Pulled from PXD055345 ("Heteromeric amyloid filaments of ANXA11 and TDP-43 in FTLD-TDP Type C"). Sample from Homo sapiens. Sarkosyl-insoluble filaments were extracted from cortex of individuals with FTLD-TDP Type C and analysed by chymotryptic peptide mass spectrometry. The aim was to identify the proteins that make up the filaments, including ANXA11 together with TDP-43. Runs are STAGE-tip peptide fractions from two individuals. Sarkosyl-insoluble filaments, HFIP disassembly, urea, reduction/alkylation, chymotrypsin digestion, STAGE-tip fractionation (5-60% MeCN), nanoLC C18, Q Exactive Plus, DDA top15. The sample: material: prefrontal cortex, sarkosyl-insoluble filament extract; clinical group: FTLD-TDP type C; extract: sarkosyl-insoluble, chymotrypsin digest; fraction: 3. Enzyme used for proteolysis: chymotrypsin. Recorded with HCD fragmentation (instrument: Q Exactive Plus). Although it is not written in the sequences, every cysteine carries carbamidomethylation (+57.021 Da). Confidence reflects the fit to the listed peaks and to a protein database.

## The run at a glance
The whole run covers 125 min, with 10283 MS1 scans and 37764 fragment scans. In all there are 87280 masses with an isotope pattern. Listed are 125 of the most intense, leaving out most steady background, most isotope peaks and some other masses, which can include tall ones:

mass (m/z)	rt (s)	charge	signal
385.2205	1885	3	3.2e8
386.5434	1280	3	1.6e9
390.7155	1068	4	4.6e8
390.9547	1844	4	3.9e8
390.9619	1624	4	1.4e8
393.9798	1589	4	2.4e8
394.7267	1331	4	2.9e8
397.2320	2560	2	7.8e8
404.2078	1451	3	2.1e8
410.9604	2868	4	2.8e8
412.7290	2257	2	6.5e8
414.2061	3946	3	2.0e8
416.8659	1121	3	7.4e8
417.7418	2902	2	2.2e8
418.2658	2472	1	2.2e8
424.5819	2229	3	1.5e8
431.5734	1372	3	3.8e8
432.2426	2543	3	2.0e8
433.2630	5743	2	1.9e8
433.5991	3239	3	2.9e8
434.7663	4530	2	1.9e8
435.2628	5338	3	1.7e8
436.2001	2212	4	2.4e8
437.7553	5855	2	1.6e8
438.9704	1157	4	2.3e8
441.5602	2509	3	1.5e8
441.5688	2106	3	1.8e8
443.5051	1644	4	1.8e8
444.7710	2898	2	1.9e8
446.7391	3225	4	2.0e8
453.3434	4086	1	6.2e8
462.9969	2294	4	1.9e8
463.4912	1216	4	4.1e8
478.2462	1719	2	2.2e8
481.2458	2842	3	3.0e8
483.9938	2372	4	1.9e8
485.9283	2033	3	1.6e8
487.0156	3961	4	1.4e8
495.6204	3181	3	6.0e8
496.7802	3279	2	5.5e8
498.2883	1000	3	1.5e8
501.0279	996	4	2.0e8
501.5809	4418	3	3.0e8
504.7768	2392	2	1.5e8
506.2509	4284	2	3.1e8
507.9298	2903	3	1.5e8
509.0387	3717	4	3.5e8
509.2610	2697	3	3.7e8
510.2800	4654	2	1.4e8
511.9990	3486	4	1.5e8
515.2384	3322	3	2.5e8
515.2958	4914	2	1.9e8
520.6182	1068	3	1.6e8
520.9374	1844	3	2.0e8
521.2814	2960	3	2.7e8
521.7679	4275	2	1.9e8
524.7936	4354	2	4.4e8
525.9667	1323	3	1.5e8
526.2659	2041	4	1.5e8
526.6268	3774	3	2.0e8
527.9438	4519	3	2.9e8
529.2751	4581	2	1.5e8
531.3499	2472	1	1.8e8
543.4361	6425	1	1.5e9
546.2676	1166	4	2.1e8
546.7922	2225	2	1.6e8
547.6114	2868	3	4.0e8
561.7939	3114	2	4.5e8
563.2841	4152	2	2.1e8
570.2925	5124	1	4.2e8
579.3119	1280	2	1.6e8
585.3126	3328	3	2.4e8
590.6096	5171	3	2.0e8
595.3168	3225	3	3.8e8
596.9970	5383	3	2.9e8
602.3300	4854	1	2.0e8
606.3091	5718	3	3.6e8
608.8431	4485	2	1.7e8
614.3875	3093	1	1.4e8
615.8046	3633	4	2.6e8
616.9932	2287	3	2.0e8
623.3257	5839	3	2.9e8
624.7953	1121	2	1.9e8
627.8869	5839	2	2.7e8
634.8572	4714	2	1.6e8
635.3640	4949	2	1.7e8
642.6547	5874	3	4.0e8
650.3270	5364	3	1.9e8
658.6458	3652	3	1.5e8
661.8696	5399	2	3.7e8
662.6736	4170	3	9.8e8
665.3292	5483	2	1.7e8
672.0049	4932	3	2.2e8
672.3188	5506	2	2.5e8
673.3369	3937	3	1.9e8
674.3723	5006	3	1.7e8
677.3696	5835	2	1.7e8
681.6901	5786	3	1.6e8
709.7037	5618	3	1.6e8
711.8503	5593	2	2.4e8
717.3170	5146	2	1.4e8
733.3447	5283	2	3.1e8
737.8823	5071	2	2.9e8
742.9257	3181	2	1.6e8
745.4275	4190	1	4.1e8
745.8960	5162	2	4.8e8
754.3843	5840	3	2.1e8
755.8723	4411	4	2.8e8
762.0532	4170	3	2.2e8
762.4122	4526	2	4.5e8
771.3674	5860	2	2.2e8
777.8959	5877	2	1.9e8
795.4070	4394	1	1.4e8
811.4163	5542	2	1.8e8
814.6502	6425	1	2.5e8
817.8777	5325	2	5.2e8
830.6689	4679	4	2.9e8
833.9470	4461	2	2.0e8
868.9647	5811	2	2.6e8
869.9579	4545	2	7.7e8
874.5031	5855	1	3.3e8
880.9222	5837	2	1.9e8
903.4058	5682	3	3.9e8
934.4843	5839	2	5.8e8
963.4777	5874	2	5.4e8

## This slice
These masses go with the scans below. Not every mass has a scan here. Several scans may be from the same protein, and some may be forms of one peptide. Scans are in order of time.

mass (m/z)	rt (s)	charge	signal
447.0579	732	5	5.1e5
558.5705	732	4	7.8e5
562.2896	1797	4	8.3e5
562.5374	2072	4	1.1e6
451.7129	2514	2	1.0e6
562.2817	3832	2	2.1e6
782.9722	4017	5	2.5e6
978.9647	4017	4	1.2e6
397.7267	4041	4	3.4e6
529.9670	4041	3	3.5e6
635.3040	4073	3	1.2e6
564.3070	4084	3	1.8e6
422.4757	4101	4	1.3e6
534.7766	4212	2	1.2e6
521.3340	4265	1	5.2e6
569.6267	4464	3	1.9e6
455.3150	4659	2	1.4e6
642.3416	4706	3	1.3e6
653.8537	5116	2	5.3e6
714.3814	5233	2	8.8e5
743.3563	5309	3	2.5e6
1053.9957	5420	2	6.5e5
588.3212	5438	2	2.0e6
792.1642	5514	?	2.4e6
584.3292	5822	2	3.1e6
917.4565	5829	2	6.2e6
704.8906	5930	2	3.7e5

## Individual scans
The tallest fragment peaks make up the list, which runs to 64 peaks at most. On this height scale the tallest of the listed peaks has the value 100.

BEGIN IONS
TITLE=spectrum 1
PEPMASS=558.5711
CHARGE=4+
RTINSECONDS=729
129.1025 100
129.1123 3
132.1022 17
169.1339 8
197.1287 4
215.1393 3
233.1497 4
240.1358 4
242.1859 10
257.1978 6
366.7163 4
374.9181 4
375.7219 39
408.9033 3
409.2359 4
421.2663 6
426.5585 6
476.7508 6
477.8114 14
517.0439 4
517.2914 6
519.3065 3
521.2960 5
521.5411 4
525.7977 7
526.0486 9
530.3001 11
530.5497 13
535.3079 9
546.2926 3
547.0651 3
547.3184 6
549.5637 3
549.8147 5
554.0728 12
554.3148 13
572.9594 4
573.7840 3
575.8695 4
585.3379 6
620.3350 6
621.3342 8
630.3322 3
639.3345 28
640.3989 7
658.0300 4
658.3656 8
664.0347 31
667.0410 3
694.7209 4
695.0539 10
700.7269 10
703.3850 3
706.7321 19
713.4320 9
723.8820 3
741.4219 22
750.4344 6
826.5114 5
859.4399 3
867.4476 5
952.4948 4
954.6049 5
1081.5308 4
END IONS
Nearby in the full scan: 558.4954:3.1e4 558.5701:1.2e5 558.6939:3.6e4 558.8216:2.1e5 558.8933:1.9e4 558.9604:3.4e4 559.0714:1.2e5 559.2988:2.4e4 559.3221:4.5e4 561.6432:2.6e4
Peak identities: 132.1022: y1, 169.1339: int(PV-CO), 197.1287: int(PV), 215.1393: y2-H2O, 233.1497: y2, 242.1859: b2, 257.1978: int(KK), 366.7163: y7-H2O(2+), 375.7219: y7(2+), 426.5585: y12(3+), 476.7508: y9(2+), 477.8114: b8(2+), 517.2914: y5-H2O, 530.3001: y19(4+), 530.5497: y19(4+) isotope, 535.3079: y5, 554.0728: parent-H2O(4+), 554.3148: parent-NH3(4+), 575.8695: b10(2+), 621.3342: y17(3+), 630.3322: y12-H2O(2+), 639.3345: y12(2+), 640.3989: b11(2+), 664.0347: y18(3+), 667.0410: b18(3+), 700.7269: b19(3+), 703.3850: y13(2+), 706.7321: y19(3+), 741.4219: b13(2+), 750.4344: y7, 826.5114: b7, 867.4476: y16(2+), 952.4948: y9, 954.6049: b8, 1081.5308: y10
Peptide call: LKKKQAEKPVESDSKKSSTL
Chance of being right: 0.99

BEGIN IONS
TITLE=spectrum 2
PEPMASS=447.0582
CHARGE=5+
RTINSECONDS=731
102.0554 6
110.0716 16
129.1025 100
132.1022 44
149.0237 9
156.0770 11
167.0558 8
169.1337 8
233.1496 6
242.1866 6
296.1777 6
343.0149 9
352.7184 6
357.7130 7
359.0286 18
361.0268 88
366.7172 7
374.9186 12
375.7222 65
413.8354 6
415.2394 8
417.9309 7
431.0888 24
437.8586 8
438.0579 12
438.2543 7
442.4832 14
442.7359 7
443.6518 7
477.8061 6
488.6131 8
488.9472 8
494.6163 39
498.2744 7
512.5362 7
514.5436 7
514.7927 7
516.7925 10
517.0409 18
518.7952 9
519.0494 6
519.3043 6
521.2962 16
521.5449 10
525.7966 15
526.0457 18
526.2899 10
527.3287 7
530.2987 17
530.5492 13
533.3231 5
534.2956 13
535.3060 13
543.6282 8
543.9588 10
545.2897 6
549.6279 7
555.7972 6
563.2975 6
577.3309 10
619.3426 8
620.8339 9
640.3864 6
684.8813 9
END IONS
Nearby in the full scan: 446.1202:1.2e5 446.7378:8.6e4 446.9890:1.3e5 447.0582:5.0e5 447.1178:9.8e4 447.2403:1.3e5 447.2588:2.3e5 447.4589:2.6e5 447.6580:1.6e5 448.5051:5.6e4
Same neutral mass as scan 1, at another charge and at about the same time. The peaks in common include that scan's b2, b8(2+), b11(2+), y1, y2, y5 and y7(2+).
Peak identities: 102.0554: immonium E, 132.1022: y1, 233.1496: y2, 242.1866: b2, 366.7172: y7-H2O(2+), 375.7222: y7(2+), 443.6518: parent-NH3(5+), 477.8061: b8(2+), 494.6163: b13(3+), 535.3060: y5, 640.3864: b11(2+)
Peptide call: LKKKQAEKPVESDSKKSSTL
Chance of being right: 0.90

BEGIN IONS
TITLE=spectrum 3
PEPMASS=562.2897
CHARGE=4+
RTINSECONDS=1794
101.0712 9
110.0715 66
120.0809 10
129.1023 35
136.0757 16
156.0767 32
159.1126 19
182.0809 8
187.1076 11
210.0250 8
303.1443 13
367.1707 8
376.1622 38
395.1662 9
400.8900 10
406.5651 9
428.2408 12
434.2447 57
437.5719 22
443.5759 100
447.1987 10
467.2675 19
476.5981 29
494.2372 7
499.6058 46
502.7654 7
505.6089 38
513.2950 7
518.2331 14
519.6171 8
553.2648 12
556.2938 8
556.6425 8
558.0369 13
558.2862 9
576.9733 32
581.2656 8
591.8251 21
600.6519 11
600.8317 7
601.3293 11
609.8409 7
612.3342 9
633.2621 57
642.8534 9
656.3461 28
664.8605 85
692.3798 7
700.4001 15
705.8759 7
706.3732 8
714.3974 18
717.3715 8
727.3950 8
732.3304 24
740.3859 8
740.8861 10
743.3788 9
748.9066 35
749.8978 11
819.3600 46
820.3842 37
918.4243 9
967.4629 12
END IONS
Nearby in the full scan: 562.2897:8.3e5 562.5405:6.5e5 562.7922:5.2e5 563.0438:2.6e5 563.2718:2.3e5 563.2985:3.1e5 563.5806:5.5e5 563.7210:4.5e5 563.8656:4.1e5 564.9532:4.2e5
Peak identities: 101.0712: immonium Q, 110.0715: immonium H, 136.0757: immonium Y, 159.1126: int(VS-CO), 182.0809: y1, 187.1076: int(VS), 376.1622: y3, 395.1662: int(DAAH), 400.8900: b10(3+), 434.2447: b7-NH3(2+), 443.5759: b11(3+), 447.1987: y4, 476.5981: b12(3+), 505.6089: b13(3+), 518.2331: y5, 558.0369: parent-NH3(4+), 558.2862: parent-NH3(4+) isotope, 576.9733: b15(3+), 591.8251: b10-H2O(2+), 600.6519: b16(3+), 600.8317: b10(2+), 633.2621: y6, 656.3461: b11-NH3(2+), 664.8605: b11(2+), 705.8759: b12-NH3(2+), 706.3732: b12-NH3(2+) isotope, 714.3974: b12(2+), 732.3304: y7, 748.9066: b13-H2O(2+), 819.3600: y8, 918.4243: y9
Peptide call: NRTRRISQTSQVSVDAAHGY
Chance of being right: 0.90

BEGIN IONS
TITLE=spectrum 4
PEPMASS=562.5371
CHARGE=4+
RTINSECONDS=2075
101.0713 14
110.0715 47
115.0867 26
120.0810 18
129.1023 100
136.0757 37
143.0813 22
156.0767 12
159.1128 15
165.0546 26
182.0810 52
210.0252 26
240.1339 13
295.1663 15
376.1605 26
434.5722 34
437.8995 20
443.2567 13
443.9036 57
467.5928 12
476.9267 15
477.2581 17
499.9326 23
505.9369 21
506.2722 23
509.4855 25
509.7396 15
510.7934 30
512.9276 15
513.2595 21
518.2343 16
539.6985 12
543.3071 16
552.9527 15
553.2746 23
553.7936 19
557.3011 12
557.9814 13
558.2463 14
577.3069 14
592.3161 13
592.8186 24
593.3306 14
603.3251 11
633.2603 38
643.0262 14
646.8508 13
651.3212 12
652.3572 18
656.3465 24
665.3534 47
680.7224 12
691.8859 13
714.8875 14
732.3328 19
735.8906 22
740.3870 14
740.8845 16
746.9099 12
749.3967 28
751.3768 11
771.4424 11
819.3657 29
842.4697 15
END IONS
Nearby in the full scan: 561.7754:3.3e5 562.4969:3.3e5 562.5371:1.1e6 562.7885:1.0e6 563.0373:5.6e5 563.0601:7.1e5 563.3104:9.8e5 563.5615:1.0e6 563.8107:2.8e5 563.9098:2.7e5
Relative to scan 3, this peptide measures about 0.99 Da heavier. Recurring here: that scan's y1, y3, y5, y6, y7 and y8. Shifted by that mass, divided by the ion's charge: scan 3's b11(2+) to 665.3534, b11(3+) to 443.9036, b12(2+) to 714.8875, b12(3+) to 476.9267, b13(3+) to 505.9369.
Peak identities: 101.0713: immonium Q, 110.0715: immonium H, 136.0757: immonium Y, 182.0810: y1, 376.1605: y3, 443.2567: b7(2+), 443.9036: b11(3+), 476.9267: b12(3+), 477.2581: b12(3+) isotope, 505.9369: b13(3+), 506.2722: b13(3+) isotope, 518.2343: y5, 577.3069: b15(3+), 592.3161: b10-H2O(2+), 592.8186: b10-NH3(2+), 633.2603: y6, 656.3465: b11-H2O(2+), 665.3534: b11(2+), 714.8875: b12(2+), 732.3328: y7, 749.3967: b13-H2O(2+), 819.3657: y8
Peptide call: N(deam)RTRRISQTSQVSVDAAHGY
Chance of being right: 0.70

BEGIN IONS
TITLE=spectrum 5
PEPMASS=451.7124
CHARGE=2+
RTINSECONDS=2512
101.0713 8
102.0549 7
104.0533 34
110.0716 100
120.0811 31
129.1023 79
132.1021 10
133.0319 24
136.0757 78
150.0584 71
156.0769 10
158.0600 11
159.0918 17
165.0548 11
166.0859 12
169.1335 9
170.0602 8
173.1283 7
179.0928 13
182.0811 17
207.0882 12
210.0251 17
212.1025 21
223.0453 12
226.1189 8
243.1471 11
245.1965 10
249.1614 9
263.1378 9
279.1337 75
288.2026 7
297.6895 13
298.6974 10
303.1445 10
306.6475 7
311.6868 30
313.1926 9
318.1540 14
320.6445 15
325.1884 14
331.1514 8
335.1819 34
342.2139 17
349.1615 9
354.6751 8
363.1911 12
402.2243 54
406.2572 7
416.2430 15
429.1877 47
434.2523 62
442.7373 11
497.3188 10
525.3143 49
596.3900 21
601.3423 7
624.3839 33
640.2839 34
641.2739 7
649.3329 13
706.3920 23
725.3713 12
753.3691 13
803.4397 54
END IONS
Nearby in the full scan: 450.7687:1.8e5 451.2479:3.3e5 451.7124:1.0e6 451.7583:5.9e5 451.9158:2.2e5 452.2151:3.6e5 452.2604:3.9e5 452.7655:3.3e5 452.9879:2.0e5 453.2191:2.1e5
Peak identities: 101.0713: immonium Q, 104.0533: immonium M, 110.0716: immonium H, 136.0757: immonium Y, 150.0584: y1, 320.6445: b5(2+), 325.1884: int(PNL), 349.1615: int(HPN), 429.1877: b3, 640.2839: b5, 725.3713: a6, 753.3691: b6
Peptide call: YQHPNLM
Chance of being right: 0.75

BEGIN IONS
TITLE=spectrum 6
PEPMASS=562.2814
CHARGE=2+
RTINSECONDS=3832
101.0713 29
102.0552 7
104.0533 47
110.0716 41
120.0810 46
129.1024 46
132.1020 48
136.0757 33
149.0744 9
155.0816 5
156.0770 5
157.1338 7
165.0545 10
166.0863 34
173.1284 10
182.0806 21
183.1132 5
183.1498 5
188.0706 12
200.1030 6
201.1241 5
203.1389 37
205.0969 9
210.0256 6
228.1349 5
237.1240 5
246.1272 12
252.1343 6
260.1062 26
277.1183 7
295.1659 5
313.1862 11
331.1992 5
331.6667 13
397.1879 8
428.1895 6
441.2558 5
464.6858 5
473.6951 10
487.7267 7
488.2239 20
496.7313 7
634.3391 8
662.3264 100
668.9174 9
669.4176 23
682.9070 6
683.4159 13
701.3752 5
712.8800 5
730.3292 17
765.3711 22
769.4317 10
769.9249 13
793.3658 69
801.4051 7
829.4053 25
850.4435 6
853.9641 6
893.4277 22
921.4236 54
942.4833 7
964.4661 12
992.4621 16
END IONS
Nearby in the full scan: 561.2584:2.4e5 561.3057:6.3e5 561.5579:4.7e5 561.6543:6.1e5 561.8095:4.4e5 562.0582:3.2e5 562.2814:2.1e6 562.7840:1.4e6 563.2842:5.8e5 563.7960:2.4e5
Peak identities: 101.0713: immonium Q, 102.0552: immonium E, 104.0533: immonium M, 132.1020: y1, 136.0757: immonium Y, 200.1030: int(QA), 203.1389: y2, 260.1062: int(MQ), 313.1862: y3-H2O, 331.1992: y3, 331.6667: b5(2+), 397.1879: b6(2+), 487.7267: b8-H2O(2+), 488.2239: b8-NH3(2+), 496.7313: b8(2+), 662.3264: b5, 765.3711: a6, 793.3658: b6, 893.4277: a7, 921.4236: b7, 964.4661: a8, 992.4621: b8
Peptide call: RYNEVMQAL
Chance of being right: 0.80

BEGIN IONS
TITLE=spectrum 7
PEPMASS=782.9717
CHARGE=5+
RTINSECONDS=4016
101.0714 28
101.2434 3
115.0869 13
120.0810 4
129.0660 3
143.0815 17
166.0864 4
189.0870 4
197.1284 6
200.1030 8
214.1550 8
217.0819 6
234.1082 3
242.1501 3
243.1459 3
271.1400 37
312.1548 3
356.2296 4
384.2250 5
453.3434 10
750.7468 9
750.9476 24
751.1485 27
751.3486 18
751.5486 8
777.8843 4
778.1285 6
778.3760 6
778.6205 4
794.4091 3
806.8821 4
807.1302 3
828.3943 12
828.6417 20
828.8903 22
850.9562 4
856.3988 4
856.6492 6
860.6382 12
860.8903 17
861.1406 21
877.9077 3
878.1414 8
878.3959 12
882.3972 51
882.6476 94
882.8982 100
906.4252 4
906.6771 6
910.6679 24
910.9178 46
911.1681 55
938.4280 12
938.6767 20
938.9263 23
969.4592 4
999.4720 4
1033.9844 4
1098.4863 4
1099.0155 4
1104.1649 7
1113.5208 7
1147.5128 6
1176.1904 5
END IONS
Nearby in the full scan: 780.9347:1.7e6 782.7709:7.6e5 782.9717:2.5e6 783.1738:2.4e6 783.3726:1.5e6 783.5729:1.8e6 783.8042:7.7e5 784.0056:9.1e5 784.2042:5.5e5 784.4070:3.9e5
Peak identities: 101.0714: immonium Q, 115.0869: a2, 120.0810: immonium F, 143.0815: b2, 166.0864: y1, 243.1459: a3, 271.1400: b3, 356.2296: a4, 384.2250: b4, 751.3486: y6-NH3, 969.4592: y16(2+), 1033.9844: y17(2+), 1098.4863: y18(2+), 1176.1904: y30(3+)
Peptide call: AAQISESDLNERSANKEESEKERPEEQGPRMAFF with an M+1 precursor
Chance of being right: 0.55

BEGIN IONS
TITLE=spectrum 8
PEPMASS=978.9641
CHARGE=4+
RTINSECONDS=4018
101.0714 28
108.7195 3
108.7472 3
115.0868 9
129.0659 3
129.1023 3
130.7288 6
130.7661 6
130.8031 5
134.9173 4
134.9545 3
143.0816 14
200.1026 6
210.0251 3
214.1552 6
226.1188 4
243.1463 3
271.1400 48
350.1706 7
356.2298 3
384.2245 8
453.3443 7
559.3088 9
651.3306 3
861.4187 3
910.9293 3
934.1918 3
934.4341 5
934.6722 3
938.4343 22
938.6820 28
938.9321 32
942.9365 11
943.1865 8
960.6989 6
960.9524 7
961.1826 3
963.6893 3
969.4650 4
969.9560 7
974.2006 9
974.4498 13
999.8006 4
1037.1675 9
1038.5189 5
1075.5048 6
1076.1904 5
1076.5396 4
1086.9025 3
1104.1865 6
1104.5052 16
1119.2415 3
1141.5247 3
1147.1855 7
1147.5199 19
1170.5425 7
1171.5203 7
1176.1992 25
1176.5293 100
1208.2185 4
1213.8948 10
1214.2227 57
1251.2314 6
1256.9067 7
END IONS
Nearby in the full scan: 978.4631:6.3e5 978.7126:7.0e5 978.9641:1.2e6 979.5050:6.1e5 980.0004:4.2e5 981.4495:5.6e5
Peak identities: 101.0714: immonium Q, 115.0868: a2, 143.0816: b2, 243.1463: a3, 271.1400: b3, 356.2298: a4, 384.2245: b4, 861.4187: y14(2+), 960.9524: y16-NH3(2+), 969.4650: y16(2+), 1104.1865: y28(3+), 1147.1855: y29(3+), 1147.5199: y29(3+) isotope, 1176.1992: b31(3+), 1176.5293: b31(3+) isotope, 1213.8948: y31(3+), 1214.2227: y31(3+) isotope
Peptide call: AAQISESDLNERSANKEESEKERPEEQGPRMAFF with an M+3 precursor
Chance of being right: 0.50
Alternatives: AAQISESDLNERSAN(deam)KEESEKERPEEQGPRMAFF with an M+2 precursor, 0.05
A deamidated peptide is hard to tell from a heavier isotope of the unmodified one.

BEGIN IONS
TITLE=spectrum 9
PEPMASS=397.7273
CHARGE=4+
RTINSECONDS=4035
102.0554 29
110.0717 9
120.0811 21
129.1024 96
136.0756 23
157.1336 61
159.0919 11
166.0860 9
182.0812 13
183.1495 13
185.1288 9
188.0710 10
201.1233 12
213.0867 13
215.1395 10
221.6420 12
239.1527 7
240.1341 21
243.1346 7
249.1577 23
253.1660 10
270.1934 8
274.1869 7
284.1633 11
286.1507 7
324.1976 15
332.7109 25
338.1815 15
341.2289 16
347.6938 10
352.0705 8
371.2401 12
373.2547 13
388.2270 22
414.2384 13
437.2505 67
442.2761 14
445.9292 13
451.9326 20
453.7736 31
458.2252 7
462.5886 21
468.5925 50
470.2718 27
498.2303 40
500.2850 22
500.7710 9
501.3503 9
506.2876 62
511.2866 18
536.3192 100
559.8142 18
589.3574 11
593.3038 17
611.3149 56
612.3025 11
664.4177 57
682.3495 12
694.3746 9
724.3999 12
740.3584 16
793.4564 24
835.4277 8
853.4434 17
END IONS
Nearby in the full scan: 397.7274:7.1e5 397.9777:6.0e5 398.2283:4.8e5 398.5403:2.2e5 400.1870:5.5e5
Peak identities: 102.0554: immonium E, 136.0756: immonium Y, 157.1336: a2, 182.0812: y1, 185.1288: b2, 213.0867: int(PD), 215.1395: int(LE-CO), 243.1346: int(LE), 270.1934: int(LR), 284.1633: b5(2+), 286.1507: int(RE), 332.7109: y5(2+), 338.1815: y2, 341.2289: b3, 388.2270: y6-H2O(2+), 437.2505: y3, 442.2761: a4, 453.7736: y7(2+), 468.5925: y11(3+), 470.2718: b4, 498.2303: int(REPD), 506.2876: y12(3+), 511.2866: y8(2+), 536.3192: y4, 559.8142: y9(2+), 664.4177: y5, 682.3495: b6, 793.4564: y6
Peptide call: ALREPDLEKVVRY
Chance of being right: 0.99

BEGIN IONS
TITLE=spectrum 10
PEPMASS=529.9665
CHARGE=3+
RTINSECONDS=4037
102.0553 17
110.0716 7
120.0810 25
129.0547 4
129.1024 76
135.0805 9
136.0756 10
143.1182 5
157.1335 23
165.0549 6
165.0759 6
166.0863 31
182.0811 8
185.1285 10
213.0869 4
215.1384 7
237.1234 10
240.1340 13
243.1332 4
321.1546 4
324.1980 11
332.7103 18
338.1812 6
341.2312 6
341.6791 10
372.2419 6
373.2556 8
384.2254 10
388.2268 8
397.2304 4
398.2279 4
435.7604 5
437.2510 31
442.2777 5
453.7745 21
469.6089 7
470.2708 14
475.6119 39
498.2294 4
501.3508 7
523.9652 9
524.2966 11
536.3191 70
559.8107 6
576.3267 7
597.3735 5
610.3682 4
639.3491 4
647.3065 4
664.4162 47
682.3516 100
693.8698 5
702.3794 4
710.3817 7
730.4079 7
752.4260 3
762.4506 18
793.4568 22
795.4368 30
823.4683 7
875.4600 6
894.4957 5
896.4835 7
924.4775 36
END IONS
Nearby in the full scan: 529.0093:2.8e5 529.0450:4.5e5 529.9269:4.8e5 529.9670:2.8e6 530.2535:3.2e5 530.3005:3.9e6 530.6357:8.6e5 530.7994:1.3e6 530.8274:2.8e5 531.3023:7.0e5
The same neutral mass as scan 9, in a different charge state and at about the same time. Shared peaks include that scan's y2, y3, y4, y5, y5(2+), y6, y7(2+) and y9(2+).
Peak identities: 102.0553: immonium E, 136.0756: immonium Y, 157.1335: a2, 182.0811: y1, 185.1285: b2, 213.0869: int(PD), 215.1384: int(LE-CO), 243.1332: int(LE), 321.1546: y2-NH3, 332.7103: y5(2+), 338.1812: y2, 341.2312: b3, 341.6791: b6(2+), 388.2268: y6-H2O(2+), 397.2304: y6(2+), 437.2510: y3, 442.2777: a4, 453.7745: y7(2+), 470.2708: b4, 498.2294: int(REPD), 523.9652: parent-H2O(3+), 524.2966: parent-NH3(3+), 536.3191: y4, 559.8107: y9(2+), 576.3267: b10(2+), 664.4162: y5, 682.3516: b6, 693.8698: y11-NH3(2+), 702.3794: y11(2+), 793.4568: y6, 795.4368: b7, 896.4835: a8, 924.4775: b8
Peptide call: ALREPDLEKVVRY
Chance of being right: 0.99

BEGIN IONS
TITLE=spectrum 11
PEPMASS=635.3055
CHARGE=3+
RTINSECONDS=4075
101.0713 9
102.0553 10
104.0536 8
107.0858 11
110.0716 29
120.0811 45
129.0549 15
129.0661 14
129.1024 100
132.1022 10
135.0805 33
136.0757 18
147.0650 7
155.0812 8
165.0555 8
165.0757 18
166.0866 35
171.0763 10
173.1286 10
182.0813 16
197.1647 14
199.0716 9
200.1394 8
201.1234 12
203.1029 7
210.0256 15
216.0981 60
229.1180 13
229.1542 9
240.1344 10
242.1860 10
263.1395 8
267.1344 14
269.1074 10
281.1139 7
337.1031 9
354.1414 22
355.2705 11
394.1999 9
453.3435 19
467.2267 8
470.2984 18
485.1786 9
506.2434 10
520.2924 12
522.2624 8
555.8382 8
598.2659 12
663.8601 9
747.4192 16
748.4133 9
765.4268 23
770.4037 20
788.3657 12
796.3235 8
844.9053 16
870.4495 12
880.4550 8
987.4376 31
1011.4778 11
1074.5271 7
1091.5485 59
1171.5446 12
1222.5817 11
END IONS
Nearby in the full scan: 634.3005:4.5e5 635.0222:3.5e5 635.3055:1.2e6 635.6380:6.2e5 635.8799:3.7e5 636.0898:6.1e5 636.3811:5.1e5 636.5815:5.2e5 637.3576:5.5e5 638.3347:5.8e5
Peak identities: 101.0713: immonium Q, 102.0553: immonium E, 104.0536: immonium M, 110.0716: immonium H, 120.0811: immonium F, 166.0866: y1, 199.0716: b2-NH3, 216.0981: b2, 267.1344: y2, 354.1414: int(SEH), 467.2267: int(LSEH), 485.1786: int(SEHM), 747.4192: y6-H2O, 765.4268: y6, 788.3657: y13(2+), 796.3235: b7-NH3, 844.9053: y14(2+), 880.4550: y7, 1074.5271: y9-NH3, 1091.5485: y9, 1222.5817: y10
Peptide call: TNLSEHMPNDTRLQTF
Chance of being right: 0.99

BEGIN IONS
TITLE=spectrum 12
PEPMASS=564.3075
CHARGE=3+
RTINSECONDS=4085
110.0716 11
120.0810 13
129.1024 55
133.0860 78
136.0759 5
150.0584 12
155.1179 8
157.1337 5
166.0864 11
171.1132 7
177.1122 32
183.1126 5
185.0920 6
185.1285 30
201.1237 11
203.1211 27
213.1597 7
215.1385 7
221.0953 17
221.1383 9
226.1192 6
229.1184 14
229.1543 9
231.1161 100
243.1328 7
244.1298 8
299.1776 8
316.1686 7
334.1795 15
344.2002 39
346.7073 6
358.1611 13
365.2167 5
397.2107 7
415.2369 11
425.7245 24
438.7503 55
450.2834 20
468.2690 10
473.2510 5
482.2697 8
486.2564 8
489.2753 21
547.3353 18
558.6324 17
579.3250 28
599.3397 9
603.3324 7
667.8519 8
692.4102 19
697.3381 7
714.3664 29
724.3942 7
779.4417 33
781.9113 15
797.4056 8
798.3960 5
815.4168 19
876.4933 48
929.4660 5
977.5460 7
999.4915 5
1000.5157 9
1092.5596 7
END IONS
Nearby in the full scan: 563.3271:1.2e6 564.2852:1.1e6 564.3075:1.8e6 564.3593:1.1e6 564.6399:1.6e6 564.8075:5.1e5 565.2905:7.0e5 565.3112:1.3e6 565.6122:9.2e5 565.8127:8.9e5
Peak identities: 120.0810: immonium F, 166.0864: y1, 226.1192: b2-H2O, 244.1298: b2, 346.7073: y5(2+), 358.1611: int(DLE), 438.7503: y7(2+), 450.2834: y3, 486.2564: b4, 489.2753: y8(2+), 558.6324: parent-NH3(3+), 579.3250: y4, 599.3397: b5, 603.3324: y10(2+), 667.8519: y11(2+), 692.4102: y5, 697.3381: b6-NH3, 714.3664: b6, 724.3942: y12(2+), 779.4417: y6, 781.9113: y13(2+), 797.4056: b7-H2O, 798.3960: b7-NH3, 815.4168: b7, 876.4933: y7, 977.5460: y8, 999.4915: b9, 1092.5596: y9
Peptide call: KDLELDTPSIEKRF
Chance of being right: 0.99

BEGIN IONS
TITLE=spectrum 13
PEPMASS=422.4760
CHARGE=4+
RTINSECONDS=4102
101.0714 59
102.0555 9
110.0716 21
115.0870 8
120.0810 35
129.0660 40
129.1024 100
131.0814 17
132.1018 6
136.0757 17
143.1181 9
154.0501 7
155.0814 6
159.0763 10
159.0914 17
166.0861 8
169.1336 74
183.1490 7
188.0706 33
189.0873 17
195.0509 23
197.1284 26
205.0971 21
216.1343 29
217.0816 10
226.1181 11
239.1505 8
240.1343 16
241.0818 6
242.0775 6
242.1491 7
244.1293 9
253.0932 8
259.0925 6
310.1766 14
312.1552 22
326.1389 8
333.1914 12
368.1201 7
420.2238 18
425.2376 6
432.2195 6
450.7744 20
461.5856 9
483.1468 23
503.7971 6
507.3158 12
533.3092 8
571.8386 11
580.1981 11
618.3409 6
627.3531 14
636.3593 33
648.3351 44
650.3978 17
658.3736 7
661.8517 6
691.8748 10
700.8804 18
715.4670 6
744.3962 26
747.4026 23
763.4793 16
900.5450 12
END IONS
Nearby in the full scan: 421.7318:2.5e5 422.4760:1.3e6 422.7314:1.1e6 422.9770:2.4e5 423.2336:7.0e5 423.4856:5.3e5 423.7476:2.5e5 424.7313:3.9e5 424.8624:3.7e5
Peak identities: 101.0714: a2, 102.0555: immonium E, 110.0716: immonium H, 120.0810: immonium F, 129.0660: b2, 166.0861: y1, 450.7744: y7(2+), 507.3158: y8(2+), 571.8386: y9(2+), 627.3531: y10-H2O(2+), 636.3593: y10(2+), 650.3978: y5, 691.8748: y11-H2O(2+), 700.8804: y11(2+), 744.3962: y12(2+), 763.4793: y6, 900.5450: y7
Peptide call: GAASEEELHLSRKLF
Chance of being right: 0.99
Further peaks fit a co-eluting peptide: PVDLSKW, charge 2, m/z 422.73; its peaks: 197.1284: b2, 205.0971: y1, 312.1552: b3, 333.1914: y2, 420.2238: y3, 425.2376: b4, 533.3092: y4, 648.3351: y5, 747.4026: y6

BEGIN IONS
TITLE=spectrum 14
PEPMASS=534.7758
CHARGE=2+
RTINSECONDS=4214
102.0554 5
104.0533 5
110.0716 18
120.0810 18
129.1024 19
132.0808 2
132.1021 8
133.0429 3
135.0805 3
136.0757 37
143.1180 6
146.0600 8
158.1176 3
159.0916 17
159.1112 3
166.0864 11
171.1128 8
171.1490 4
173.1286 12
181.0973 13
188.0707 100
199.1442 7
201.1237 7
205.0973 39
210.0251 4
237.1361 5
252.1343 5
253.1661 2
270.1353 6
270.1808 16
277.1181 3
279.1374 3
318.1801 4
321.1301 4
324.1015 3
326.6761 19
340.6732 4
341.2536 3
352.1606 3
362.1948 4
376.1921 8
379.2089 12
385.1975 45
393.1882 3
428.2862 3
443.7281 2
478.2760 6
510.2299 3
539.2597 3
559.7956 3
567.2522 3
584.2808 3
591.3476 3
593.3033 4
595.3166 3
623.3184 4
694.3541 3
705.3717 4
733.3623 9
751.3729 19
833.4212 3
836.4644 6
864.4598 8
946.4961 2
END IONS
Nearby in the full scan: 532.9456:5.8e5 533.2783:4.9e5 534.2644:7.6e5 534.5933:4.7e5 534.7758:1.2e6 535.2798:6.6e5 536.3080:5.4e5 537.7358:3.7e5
Peak identities: 110.0716: immonium H, 159.0916: immonium W, 205.0973: y1, 318.1801: y2, 352.1606: int(HVD), 376.1921: b7(2+), 379.2089: b3, 478.2760: b4, 593.3033: b5, 694.3541: b6, 733.3623: b7-H2O, 751.3729: b7, 836.4644: a8, 864.4598: b8
Peptide call: IQHVDTGLW
Chance of being right: 0.95

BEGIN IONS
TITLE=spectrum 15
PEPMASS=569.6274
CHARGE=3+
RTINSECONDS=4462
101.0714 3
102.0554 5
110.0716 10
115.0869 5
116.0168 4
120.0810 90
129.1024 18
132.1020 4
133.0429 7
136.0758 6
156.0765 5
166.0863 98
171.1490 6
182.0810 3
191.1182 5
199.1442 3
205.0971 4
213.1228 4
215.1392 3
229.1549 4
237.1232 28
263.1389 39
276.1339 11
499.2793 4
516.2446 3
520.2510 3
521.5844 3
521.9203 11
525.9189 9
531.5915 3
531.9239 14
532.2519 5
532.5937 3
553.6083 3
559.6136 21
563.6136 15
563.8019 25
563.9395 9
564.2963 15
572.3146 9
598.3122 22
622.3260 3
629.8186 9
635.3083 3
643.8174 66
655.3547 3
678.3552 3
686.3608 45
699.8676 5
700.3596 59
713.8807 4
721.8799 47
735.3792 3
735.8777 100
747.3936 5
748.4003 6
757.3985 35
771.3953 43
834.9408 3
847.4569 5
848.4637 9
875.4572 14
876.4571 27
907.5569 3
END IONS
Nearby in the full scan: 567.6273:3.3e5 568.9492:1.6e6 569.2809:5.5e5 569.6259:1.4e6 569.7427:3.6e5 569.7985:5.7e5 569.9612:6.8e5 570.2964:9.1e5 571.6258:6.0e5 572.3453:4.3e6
Peak identities: 101.0714: immonium Q, 102.0554: immonium E, 120.0810: immonium F, 133.0429: immonium C(cam), 166.0863: y1, 237.1232: y2, 499.2793: b9(2+), 563.8019: b10(2+), 635.3083: b11-NH3(2+), 643.8174: b11(2+), 700.3596: b12(2+), 735.8777: b13(2+), 771.3953: b14(2+)
Peptide call: VERQRSALGECLAAF
Chance of being right: 0.90

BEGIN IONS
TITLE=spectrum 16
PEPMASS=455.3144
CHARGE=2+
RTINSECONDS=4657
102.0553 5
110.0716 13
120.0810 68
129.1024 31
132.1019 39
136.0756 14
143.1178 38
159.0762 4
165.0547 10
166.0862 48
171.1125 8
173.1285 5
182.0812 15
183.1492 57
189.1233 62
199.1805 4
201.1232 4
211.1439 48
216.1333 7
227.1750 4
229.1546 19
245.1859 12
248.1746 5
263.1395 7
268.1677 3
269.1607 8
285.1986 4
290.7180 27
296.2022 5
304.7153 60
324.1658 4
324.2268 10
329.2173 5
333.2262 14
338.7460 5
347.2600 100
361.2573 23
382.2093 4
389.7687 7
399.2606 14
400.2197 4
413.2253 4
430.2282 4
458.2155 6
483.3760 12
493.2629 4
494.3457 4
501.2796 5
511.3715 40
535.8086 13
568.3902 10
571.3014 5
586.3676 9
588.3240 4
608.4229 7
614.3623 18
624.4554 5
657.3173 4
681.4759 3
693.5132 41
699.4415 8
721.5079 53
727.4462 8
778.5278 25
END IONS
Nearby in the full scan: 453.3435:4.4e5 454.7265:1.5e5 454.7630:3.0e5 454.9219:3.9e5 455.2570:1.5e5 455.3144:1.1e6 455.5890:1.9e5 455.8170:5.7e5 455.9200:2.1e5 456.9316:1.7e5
Peak identities: 132.1019: y1, 171.1125: y2-H2O, 189.1233: y2, 268.1677: int(PIG), 296.2022: b5-NH3(2+), 304.7153: b5(2+), 324.2268: int(LLP), 361.2573: b6(2+), 389.7687: b7(2+), 399.2606: y4, 483.3760: a4, 494.3457: b4-NH3, 511.3715: b4, 608.4229: b5, 693.5132: a6, 721.5079: b6, 778.5278: b7
Peptide call: KRLLPIGL
Chance of being right: 0.99

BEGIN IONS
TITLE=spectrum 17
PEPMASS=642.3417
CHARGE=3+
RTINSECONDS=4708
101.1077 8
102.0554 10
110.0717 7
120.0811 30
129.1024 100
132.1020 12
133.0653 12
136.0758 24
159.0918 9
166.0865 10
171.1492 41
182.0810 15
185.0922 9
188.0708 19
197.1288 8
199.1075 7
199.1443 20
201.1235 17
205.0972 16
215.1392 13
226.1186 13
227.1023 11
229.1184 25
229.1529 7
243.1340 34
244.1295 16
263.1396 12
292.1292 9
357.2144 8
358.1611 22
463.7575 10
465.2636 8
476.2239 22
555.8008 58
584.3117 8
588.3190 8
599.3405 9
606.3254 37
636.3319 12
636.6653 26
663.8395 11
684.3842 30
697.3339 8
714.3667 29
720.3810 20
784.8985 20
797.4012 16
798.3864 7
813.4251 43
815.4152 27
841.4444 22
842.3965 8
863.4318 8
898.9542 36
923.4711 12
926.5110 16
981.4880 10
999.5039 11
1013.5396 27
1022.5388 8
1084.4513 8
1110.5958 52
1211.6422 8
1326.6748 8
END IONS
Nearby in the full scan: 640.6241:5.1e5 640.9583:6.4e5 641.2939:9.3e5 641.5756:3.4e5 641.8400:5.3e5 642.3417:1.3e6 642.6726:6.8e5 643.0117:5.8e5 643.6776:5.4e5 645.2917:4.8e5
Against scan 12, this peptide measures about 234.10 Da heavier. Recurring here: that scan's b2, b5, b6, b7 and b9. Shifted by that mass, divided by the ion's charge: that scan's y3 to 684.3842 (y5 here), y4 to 813.4251 (y6 here), y5 to 926.5110 (y7 here), y5(2+) to 463.7575 (y7(2+) here), y6 to 1013.5396 (y8 here).
Peak identities: 101.1077: a1, 102.0554: immonium E, 120.0811: immonium F, 136.0758: immonium Y, 182.0810: y1, 185.0922: int(PS), 199.1075: int(TP), 201.1235: int(SI), 215.1392: int(LE-CO), 226.1186: b2-H2O, 227.1023: b2-NH3, 229.1184: int(DL), 243.1340: int(LE), 244.1295: b2, 357.2144: b3, 358.1611: int(DLE), 463.7575: y7(2+), 555.8008: y9(2+), 599.3405: b5, 606.3254: y10(2+), 636.3319: parent-H2O(3+), 636.6653: parent-NH3(3+), 663.8395: y11(2+), 684.3842: y5, 714.3667: b6, 720.3810: y12(2+), 784.8985: y13(2+), 797.4012: b7-H2O, 798.3864: b7-NH3, 813.4251: y6, 815.4152: b7, 841.4444: y14(2+), 898.9542: y15(2+), 926.5110: y7, 981.4880: b9-H2O, 999.5039: b9, 1013.5396: y8, 1110.5958: y9, 1211.6422: y10, 1326.6748: y11
Peptide call: KDLELDTPSIEKRFAY
Chance of being right: 0.99

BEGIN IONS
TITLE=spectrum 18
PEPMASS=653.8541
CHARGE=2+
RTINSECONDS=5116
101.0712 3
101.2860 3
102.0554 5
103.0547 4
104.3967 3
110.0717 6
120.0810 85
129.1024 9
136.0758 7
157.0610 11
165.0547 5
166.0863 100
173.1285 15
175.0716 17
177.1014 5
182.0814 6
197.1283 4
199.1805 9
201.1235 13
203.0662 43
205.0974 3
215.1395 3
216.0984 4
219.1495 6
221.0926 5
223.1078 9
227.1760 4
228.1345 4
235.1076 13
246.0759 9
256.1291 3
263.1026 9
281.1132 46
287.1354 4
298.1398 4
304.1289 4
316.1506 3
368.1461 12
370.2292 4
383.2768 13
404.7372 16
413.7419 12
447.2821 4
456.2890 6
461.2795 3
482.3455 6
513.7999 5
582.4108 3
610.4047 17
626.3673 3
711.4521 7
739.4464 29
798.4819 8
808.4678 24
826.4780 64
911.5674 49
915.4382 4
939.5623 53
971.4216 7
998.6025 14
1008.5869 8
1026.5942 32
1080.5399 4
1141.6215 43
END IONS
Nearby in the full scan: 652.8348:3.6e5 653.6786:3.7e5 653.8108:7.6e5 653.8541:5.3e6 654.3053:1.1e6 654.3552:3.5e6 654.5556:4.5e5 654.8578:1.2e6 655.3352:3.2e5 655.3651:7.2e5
Peak identities: 101.0712: immonium Q, 102.0554: immonium E, 120.0810: immonium F, 166.0863: y1, 173.1285: int(SI-CO), 175.0716: int(SD-CO), 199.1805: a2, 201.1235: int(SI), 203.0662: int(SD), 227.1760: b2, 228.1345: int(VQ), 263.1026: y2-H2O, 281.1132: y2, 298.1398: int(ISD-H2O), 316.1506: int(ISD), 368.1461: y3, 370.2292: b6(2+), 383.2768: b3, 404.7372: b7-H2O(2+), 413.7419: b7(2+), 461.2795: b8-H2O(2+), 482.3455: b4, 513.7999: b9(2+), 582.4108: a5, 610.4047: b5, 711.4521: a6, 739.4464: b6, 798.4819: a7, 808.4678: b7-H2O, 826.4780: b7, 911.5674: a8, 939.5623: b8, 998.6025: a9, 1008.5869: b9-H2O, 1026.5942: b9, 1080.5399: y9, 1141.6215: b10
Peptide call: LLRVQESISDF
Chance of being right: 0.99

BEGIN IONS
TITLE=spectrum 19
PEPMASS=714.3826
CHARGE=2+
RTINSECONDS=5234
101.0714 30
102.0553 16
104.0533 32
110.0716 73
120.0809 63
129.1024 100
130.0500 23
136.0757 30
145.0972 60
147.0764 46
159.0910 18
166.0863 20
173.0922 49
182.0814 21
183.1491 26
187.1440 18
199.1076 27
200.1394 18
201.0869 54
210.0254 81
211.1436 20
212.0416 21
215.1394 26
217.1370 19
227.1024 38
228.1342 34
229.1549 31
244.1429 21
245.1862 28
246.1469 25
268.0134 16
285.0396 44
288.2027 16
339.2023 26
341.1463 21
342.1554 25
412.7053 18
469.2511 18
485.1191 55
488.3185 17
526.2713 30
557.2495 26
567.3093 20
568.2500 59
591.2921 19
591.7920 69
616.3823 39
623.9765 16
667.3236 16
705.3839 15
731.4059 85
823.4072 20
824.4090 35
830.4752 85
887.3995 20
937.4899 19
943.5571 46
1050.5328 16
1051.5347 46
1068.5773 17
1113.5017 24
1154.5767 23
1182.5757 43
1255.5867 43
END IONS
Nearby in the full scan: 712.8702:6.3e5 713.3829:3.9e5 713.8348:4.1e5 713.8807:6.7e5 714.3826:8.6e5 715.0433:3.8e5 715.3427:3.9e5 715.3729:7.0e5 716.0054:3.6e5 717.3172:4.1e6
Peak identities: 101.0714: immonium Q, 102.0553: immonium E, 104.0533: immonium M, 244.1429: b2, 245.1862: y2, 591.2921: b10(2+), 591.7920: b10(2+) isotope, 731.4059: y6, 823.4072: b7, 824.4090: b7 isotope, 1050.5328: b9, 1051.5347: b9 isotope
Peptide call: RSPPQEQINMLL with an M+2 precursor
Chance of being right: 0.45

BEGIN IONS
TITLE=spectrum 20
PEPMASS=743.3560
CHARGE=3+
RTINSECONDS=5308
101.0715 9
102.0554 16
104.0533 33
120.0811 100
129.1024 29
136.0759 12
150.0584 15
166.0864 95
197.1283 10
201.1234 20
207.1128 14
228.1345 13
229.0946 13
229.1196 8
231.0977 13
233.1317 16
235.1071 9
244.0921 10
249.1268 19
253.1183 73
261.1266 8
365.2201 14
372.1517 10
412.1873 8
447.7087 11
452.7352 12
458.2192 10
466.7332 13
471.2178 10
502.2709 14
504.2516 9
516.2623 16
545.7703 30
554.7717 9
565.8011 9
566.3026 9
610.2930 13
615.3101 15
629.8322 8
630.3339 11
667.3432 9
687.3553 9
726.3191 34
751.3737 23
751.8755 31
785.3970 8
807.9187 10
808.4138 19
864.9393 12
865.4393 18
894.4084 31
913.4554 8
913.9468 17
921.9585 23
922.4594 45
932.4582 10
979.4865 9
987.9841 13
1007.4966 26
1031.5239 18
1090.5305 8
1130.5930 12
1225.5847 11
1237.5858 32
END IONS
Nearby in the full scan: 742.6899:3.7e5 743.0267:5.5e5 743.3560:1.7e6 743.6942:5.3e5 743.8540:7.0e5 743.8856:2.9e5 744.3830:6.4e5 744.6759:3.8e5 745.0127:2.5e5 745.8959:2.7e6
Peak identities: 101.0715: immonium Q, 102.0554: immonium E, 104.0533: immonium M, 120.0811: immonium F, 166.0864: y1, 228.1345: int(VQ), 235.1071: y2-H2O, 244.0921: int(NE), 253.1183: y2, 372.1517: int(EQN), 458.2192: b7-NH3(2+), 466.7332: b7(2+), 471.2178: int(VQNE), 516.2623: b8(2+), 565.8011: b9(2+), 566.3026: b9(2+) isotope, 629.8322: b10(2+), 630.3339: b10(2+) isotope, 726.3191: y6, 751.3737: b12(2+), 751.8755: b12(2+) isotope, 785.3970: b6, 807.9187: b13(2+), 808.4138: b13(2+) isotope, 864.9393: b14(2+), 865.4393: b14(2+) isotope, 913.4554: b15-H2O(2+), 913.9468: b15-NH3(2+), 922.4594: b15(2+), 932.4582: b7, 987.9841: b16(2+), 1031.5239: b8, 1130.5930: b9
Peptide call: KREEQNFVVQNEINN(deam)MSF with an M+1 precursor
Chance of being right: 0.65
Alternatives: KREEQNFVVQNEIN(deam)NMSF with an M+1 precursor, 0.20; KREEQNFVVQN(deam)EINNMSF with an M+1 precursor, 0.05

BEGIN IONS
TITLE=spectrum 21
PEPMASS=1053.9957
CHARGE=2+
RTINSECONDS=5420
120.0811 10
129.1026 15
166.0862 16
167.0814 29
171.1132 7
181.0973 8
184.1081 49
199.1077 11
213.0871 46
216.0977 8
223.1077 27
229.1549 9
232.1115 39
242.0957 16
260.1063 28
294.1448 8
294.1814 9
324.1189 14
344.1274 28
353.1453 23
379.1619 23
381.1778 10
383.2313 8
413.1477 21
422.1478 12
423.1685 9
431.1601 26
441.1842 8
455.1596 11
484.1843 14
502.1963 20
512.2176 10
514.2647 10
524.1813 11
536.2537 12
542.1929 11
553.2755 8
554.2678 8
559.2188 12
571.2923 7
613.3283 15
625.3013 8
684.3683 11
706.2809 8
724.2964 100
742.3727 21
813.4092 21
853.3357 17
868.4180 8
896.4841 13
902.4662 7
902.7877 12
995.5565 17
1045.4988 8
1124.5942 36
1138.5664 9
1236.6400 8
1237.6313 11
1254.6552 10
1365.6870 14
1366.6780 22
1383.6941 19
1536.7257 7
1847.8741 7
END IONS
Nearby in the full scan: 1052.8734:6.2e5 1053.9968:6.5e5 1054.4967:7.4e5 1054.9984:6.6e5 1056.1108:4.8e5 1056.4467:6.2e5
Peak identities: 120.0811: immonium F, 166.0862: y1, 171.1132: int(PT-CO), 181.0973: int(PT-H2O), 199.1077: int(PT), 213.0871: int(PD), 216.0977: int(SAG), 223.1077: y2, 232.1115: a2, 242.0957: b2-H2O, 260.1063: b2, 294.1448: y3, 344.1274: int(PDM), 381.1778: y4, 383.2313: int(PTIA), 431.1601: int(PDMS), 441.1842: b4-NH3, 502.1963: int(PDMSA), 512.2176: y5, 553.2755: b5-H2O, 554.2678: b5-NH3, 559.2188: int(PDMSAG), 571.2923: b5, 625.3013: b6-NH3, 706.2809: y7-H2O, 724.2964: y7, 853.3357: y8, 868.4180: b8-NH3, 1138.5664: b11-NH3, 1236.6400: b12-H2O, 1237.6313: b12-NH3, 1254.6552: b12, 1365.6870: b13-H2O, 1366.6780: b13-NH3, 1383.6941: b13, 1847.8741: y18
Peptide call: QMPTIAKDGNVVEPDMSAGF
Chance of being right: 0.90

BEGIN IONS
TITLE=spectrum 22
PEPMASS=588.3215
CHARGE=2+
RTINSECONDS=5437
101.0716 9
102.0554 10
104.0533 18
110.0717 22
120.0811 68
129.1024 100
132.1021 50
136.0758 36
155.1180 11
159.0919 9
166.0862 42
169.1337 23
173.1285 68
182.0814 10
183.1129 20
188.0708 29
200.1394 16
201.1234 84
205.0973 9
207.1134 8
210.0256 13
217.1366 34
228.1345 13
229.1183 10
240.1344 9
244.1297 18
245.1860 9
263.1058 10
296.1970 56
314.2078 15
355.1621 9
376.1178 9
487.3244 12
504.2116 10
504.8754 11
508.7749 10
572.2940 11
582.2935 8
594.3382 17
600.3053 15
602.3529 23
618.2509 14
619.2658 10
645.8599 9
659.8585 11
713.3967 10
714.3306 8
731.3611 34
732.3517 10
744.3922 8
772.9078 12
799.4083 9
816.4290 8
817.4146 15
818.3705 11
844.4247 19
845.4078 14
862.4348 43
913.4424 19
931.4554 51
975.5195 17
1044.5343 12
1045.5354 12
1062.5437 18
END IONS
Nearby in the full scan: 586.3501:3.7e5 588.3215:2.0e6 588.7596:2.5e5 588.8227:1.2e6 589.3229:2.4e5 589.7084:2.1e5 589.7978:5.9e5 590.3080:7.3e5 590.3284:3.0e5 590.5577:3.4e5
Peak identities: 102.0554: immonium E, 104.0533: immonium M, 132.1021: y1, 173.1285: a2, 183.1129: b2-H2O, 200.1394: int(NL-CO), 201.1234: b2, 228.1345: int(NL), 244.1297: int(DK), 245.1860: y2, 296.1970: b3-H2O, 314.2078: b3, 376.1178: int(MED), 487.3244: y4, 504.2116: int(MEDK), 602.3529: y5, 799.4083: b7-H2O, 817.4146: b7, 844.4247: y7-H2O, 845.4078: y7-NH3, 862.4348: y7, 913.4424: b8-H2O, 931.4554: b8, 975.5195: y8, 1044.5343: b9, 1045.5354: b9 isotope, 1062.5437: y9
Peptide call: LSLMEDKNLL
Chance of being right: 0.99

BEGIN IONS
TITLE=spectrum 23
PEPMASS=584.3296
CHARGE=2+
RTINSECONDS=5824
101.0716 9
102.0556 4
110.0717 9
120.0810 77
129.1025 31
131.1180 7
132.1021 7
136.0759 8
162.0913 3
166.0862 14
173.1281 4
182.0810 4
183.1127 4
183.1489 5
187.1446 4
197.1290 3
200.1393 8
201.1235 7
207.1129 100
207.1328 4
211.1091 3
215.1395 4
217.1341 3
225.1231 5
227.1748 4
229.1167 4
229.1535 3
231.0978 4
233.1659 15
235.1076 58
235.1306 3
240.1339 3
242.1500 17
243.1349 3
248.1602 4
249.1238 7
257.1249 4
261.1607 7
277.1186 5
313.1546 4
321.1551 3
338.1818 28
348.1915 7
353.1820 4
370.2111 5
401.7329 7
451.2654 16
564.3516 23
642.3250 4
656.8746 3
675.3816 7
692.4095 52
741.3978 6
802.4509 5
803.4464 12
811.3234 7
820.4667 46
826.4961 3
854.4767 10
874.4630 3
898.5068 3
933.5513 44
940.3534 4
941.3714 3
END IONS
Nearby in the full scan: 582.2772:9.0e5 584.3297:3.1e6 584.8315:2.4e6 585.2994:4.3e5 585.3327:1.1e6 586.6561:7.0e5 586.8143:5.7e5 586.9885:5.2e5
Peak identities: 101.0716: immonium Q, 120.0810: immonium F, 136.0759: immonium Y, 182.0810: y1, 207.1129: a2, 227.1748: int(LI), 233.1659: int(FL-CO), 235.1076: b2, 242.1500: int(LQ), 257.1249: int(QQ), 261.1607: int(FL), 321.1551: y2-NH3, 338.1818: y2, 348.1915: b3, 370.2111: int(LQQ), 451.2654: y3, 564.3516: y4, 675.3816: y5-NH3, 692.4095: y5, 803.4464: y6-NH3, 820.4667: y6, 933.5513: y7
Peptide call: SFLQQLIRY
Chance of being right: 0.99

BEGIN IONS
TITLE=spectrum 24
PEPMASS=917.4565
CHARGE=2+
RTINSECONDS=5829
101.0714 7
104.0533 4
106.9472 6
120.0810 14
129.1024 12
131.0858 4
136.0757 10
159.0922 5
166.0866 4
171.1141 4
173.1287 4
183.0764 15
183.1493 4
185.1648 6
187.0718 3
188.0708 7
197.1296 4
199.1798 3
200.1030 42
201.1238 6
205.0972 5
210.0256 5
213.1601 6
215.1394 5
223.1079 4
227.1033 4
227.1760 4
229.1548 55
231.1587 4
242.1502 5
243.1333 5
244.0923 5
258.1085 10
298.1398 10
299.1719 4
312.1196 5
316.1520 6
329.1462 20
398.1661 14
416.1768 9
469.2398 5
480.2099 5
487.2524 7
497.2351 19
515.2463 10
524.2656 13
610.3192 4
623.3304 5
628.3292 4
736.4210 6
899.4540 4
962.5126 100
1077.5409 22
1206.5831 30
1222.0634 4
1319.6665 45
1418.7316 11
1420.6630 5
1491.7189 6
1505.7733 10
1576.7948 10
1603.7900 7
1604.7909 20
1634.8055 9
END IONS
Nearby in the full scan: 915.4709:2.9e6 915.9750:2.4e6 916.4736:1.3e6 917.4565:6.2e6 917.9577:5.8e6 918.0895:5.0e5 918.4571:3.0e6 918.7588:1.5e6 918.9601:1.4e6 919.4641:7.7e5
Peak identities: 101.0714: immonium Q, 104.0533: immonium M, 120.0810: immonium F, 166.0866: y1, 183.0764: b2-NH3, 185.1648: int(VI-CO), 200.1030: b2, 213.1601: int(VI), 215.1394: int(IE-CO), 227.1033: int(PE), 243.1333: int(IE), 258.1085: int(QE), 298.1398: int(ESV-H2O), 312.1196: b3-NH3, 316.1520: int(ESV), 329.1462: b3, 398.1661: b4-H2O, 416.1768: b4, 487.2524: a5, 497.2351: b5-H2O, 515.2463: b5, 524.2656: y4, 610.3192: b6-H2O, 623.3304: y5, 628.3292: b6, 736.4210: y6, 962.5126: y8, 1077.5409: y9, 1206.5831: y10, 1319.6665: y11, 1418.7316: y12, 1505.7733: y13, 1634.8055: y14
Peptide call: AQESVIEDPELVRAMF
Chance of being right: 0.99

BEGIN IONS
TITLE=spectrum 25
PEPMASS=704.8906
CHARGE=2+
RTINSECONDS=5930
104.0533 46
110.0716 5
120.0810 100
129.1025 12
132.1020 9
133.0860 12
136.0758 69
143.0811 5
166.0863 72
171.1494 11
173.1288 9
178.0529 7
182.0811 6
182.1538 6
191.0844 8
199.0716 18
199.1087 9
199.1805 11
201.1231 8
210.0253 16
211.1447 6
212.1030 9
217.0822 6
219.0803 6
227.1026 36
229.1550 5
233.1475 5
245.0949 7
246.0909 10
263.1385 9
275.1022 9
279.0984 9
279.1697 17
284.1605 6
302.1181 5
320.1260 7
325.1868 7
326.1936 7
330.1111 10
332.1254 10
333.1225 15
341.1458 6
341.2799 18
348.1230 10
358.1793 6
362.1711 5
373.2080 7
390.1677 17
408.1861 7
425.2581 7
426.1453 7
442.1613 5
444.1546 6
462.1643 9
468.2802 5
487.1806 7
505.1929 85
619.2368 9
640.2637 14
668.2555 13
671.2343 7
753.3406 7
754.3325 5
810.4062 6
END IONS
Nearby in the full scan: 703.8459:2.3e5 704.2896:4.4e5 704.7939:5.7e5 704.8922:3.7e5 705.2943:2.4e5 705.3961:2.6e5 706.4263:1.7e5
Peak identities: 104.0533: immonium M, 120.0810: immonium F, 166.0863: y1, 279.1697: y2, 284.1605: b3-H2O, 358.1793: int(LPM(ox)), 373.2080: b4, 468.2802: b5-H2O, 810.4062: y7
Peptide call: TTVALLPM(ox)LSSLF
Chance of being right: 0.90

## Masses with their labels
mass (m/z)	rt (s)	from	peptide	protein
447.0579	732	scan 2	LKKKQAEKPVESDSKKSSTL	RYR2
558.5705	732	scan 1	LKKKQAEKPVESDSKKSSTL	RYR2
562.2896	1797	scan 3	NRTRRISQTSQVSVDAAHGY	RYR2
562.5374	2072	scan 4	N(deam)RTRRISQTSQVSVDAAHGY (uncertain)	RYR2, if the peptide is right
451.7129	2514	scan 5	YQHPNLM (uncertain)	RYR2 (or a close relative), if the peptide is right
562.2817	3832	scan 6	RYNEVMQAL (uncertain)	RYR2, if the peptide is right
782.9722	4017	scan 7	AAQISESDLNERSANKEESEKERPEEQGPRMAFF with an M+1 precursor (uncertain)	RYR2, if the peptide is right
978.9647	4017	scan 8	AAQISESDLNERSANKEESEKERPEEQGPRMAFF with an M+3 precursor (only a guess)	RYR2, if the peptide is right
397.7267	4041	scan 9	ALREPDLEKVVRY	RYR2
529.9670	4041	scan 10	ALREPDLEKVVRY	RYR2
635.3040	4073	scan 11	TNLSEHMPNDTRLQTF	RYR2
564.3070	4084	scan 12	KDLELDTPSIEKRF	RYR2
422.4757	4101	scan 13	GAASEEELHLSRKLF	RYR2
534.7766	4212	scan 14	IQHVDTGLW	RYR2
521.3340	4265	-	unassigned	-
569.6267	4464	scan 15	VERQRSALGECLAAF	RYR2
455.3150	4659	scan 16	KRLLPIGL	RYR2
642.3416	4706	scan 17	KDLELDTPSIEKRFAY	RYR2
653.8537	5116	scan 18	LLRVQESISDF	RYR2
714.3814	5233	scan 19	RSPPQEQINMLL with an M+2 precursor (only a guess)	RYR2 (or a close relative), if the peptide is right
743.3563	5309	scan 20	KREEQNFVVQNEINN(deam)MSF with an M+1 precursor (uncertain)	RYR2 (or a close relative)
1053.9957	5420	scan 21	QMPTIAKDGNVVEPDMSAGF	RYR2
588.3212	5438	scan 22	LSLMEDKNLL	RYR2
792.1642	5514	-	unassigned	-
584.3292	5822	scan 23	SFLQQLIRY	RYR2
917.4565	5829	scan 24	AQESVIEDPELVRAMF	RYR2
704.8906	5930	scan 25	TTVALLPM(ox)LSSLF	RYR2

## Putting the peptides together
- Scans 1, 2, 3, 9, 10, 11, 12, 13, 14, 15, 16, 17, 18, 20, 21, 22, 23, 24 and 25: 17 peptides of Ryanodine receptor 2 (RYR2, Q92736). These scans cover residues 306-315, 363-371, 2039-2058, 2070-2085, 2256-2268, 2441-2460, 2631-2645, 2802-2821, 2908-2932, 3097-3109, 3148-3162, 3413-3430, 3471-3478, 3878-3888 and 4103-4118 of its 4967 residues. 1 of the peptides could also come from a close relative. Scans 4, 5, 6, 7, 8 and 19 may belong here too.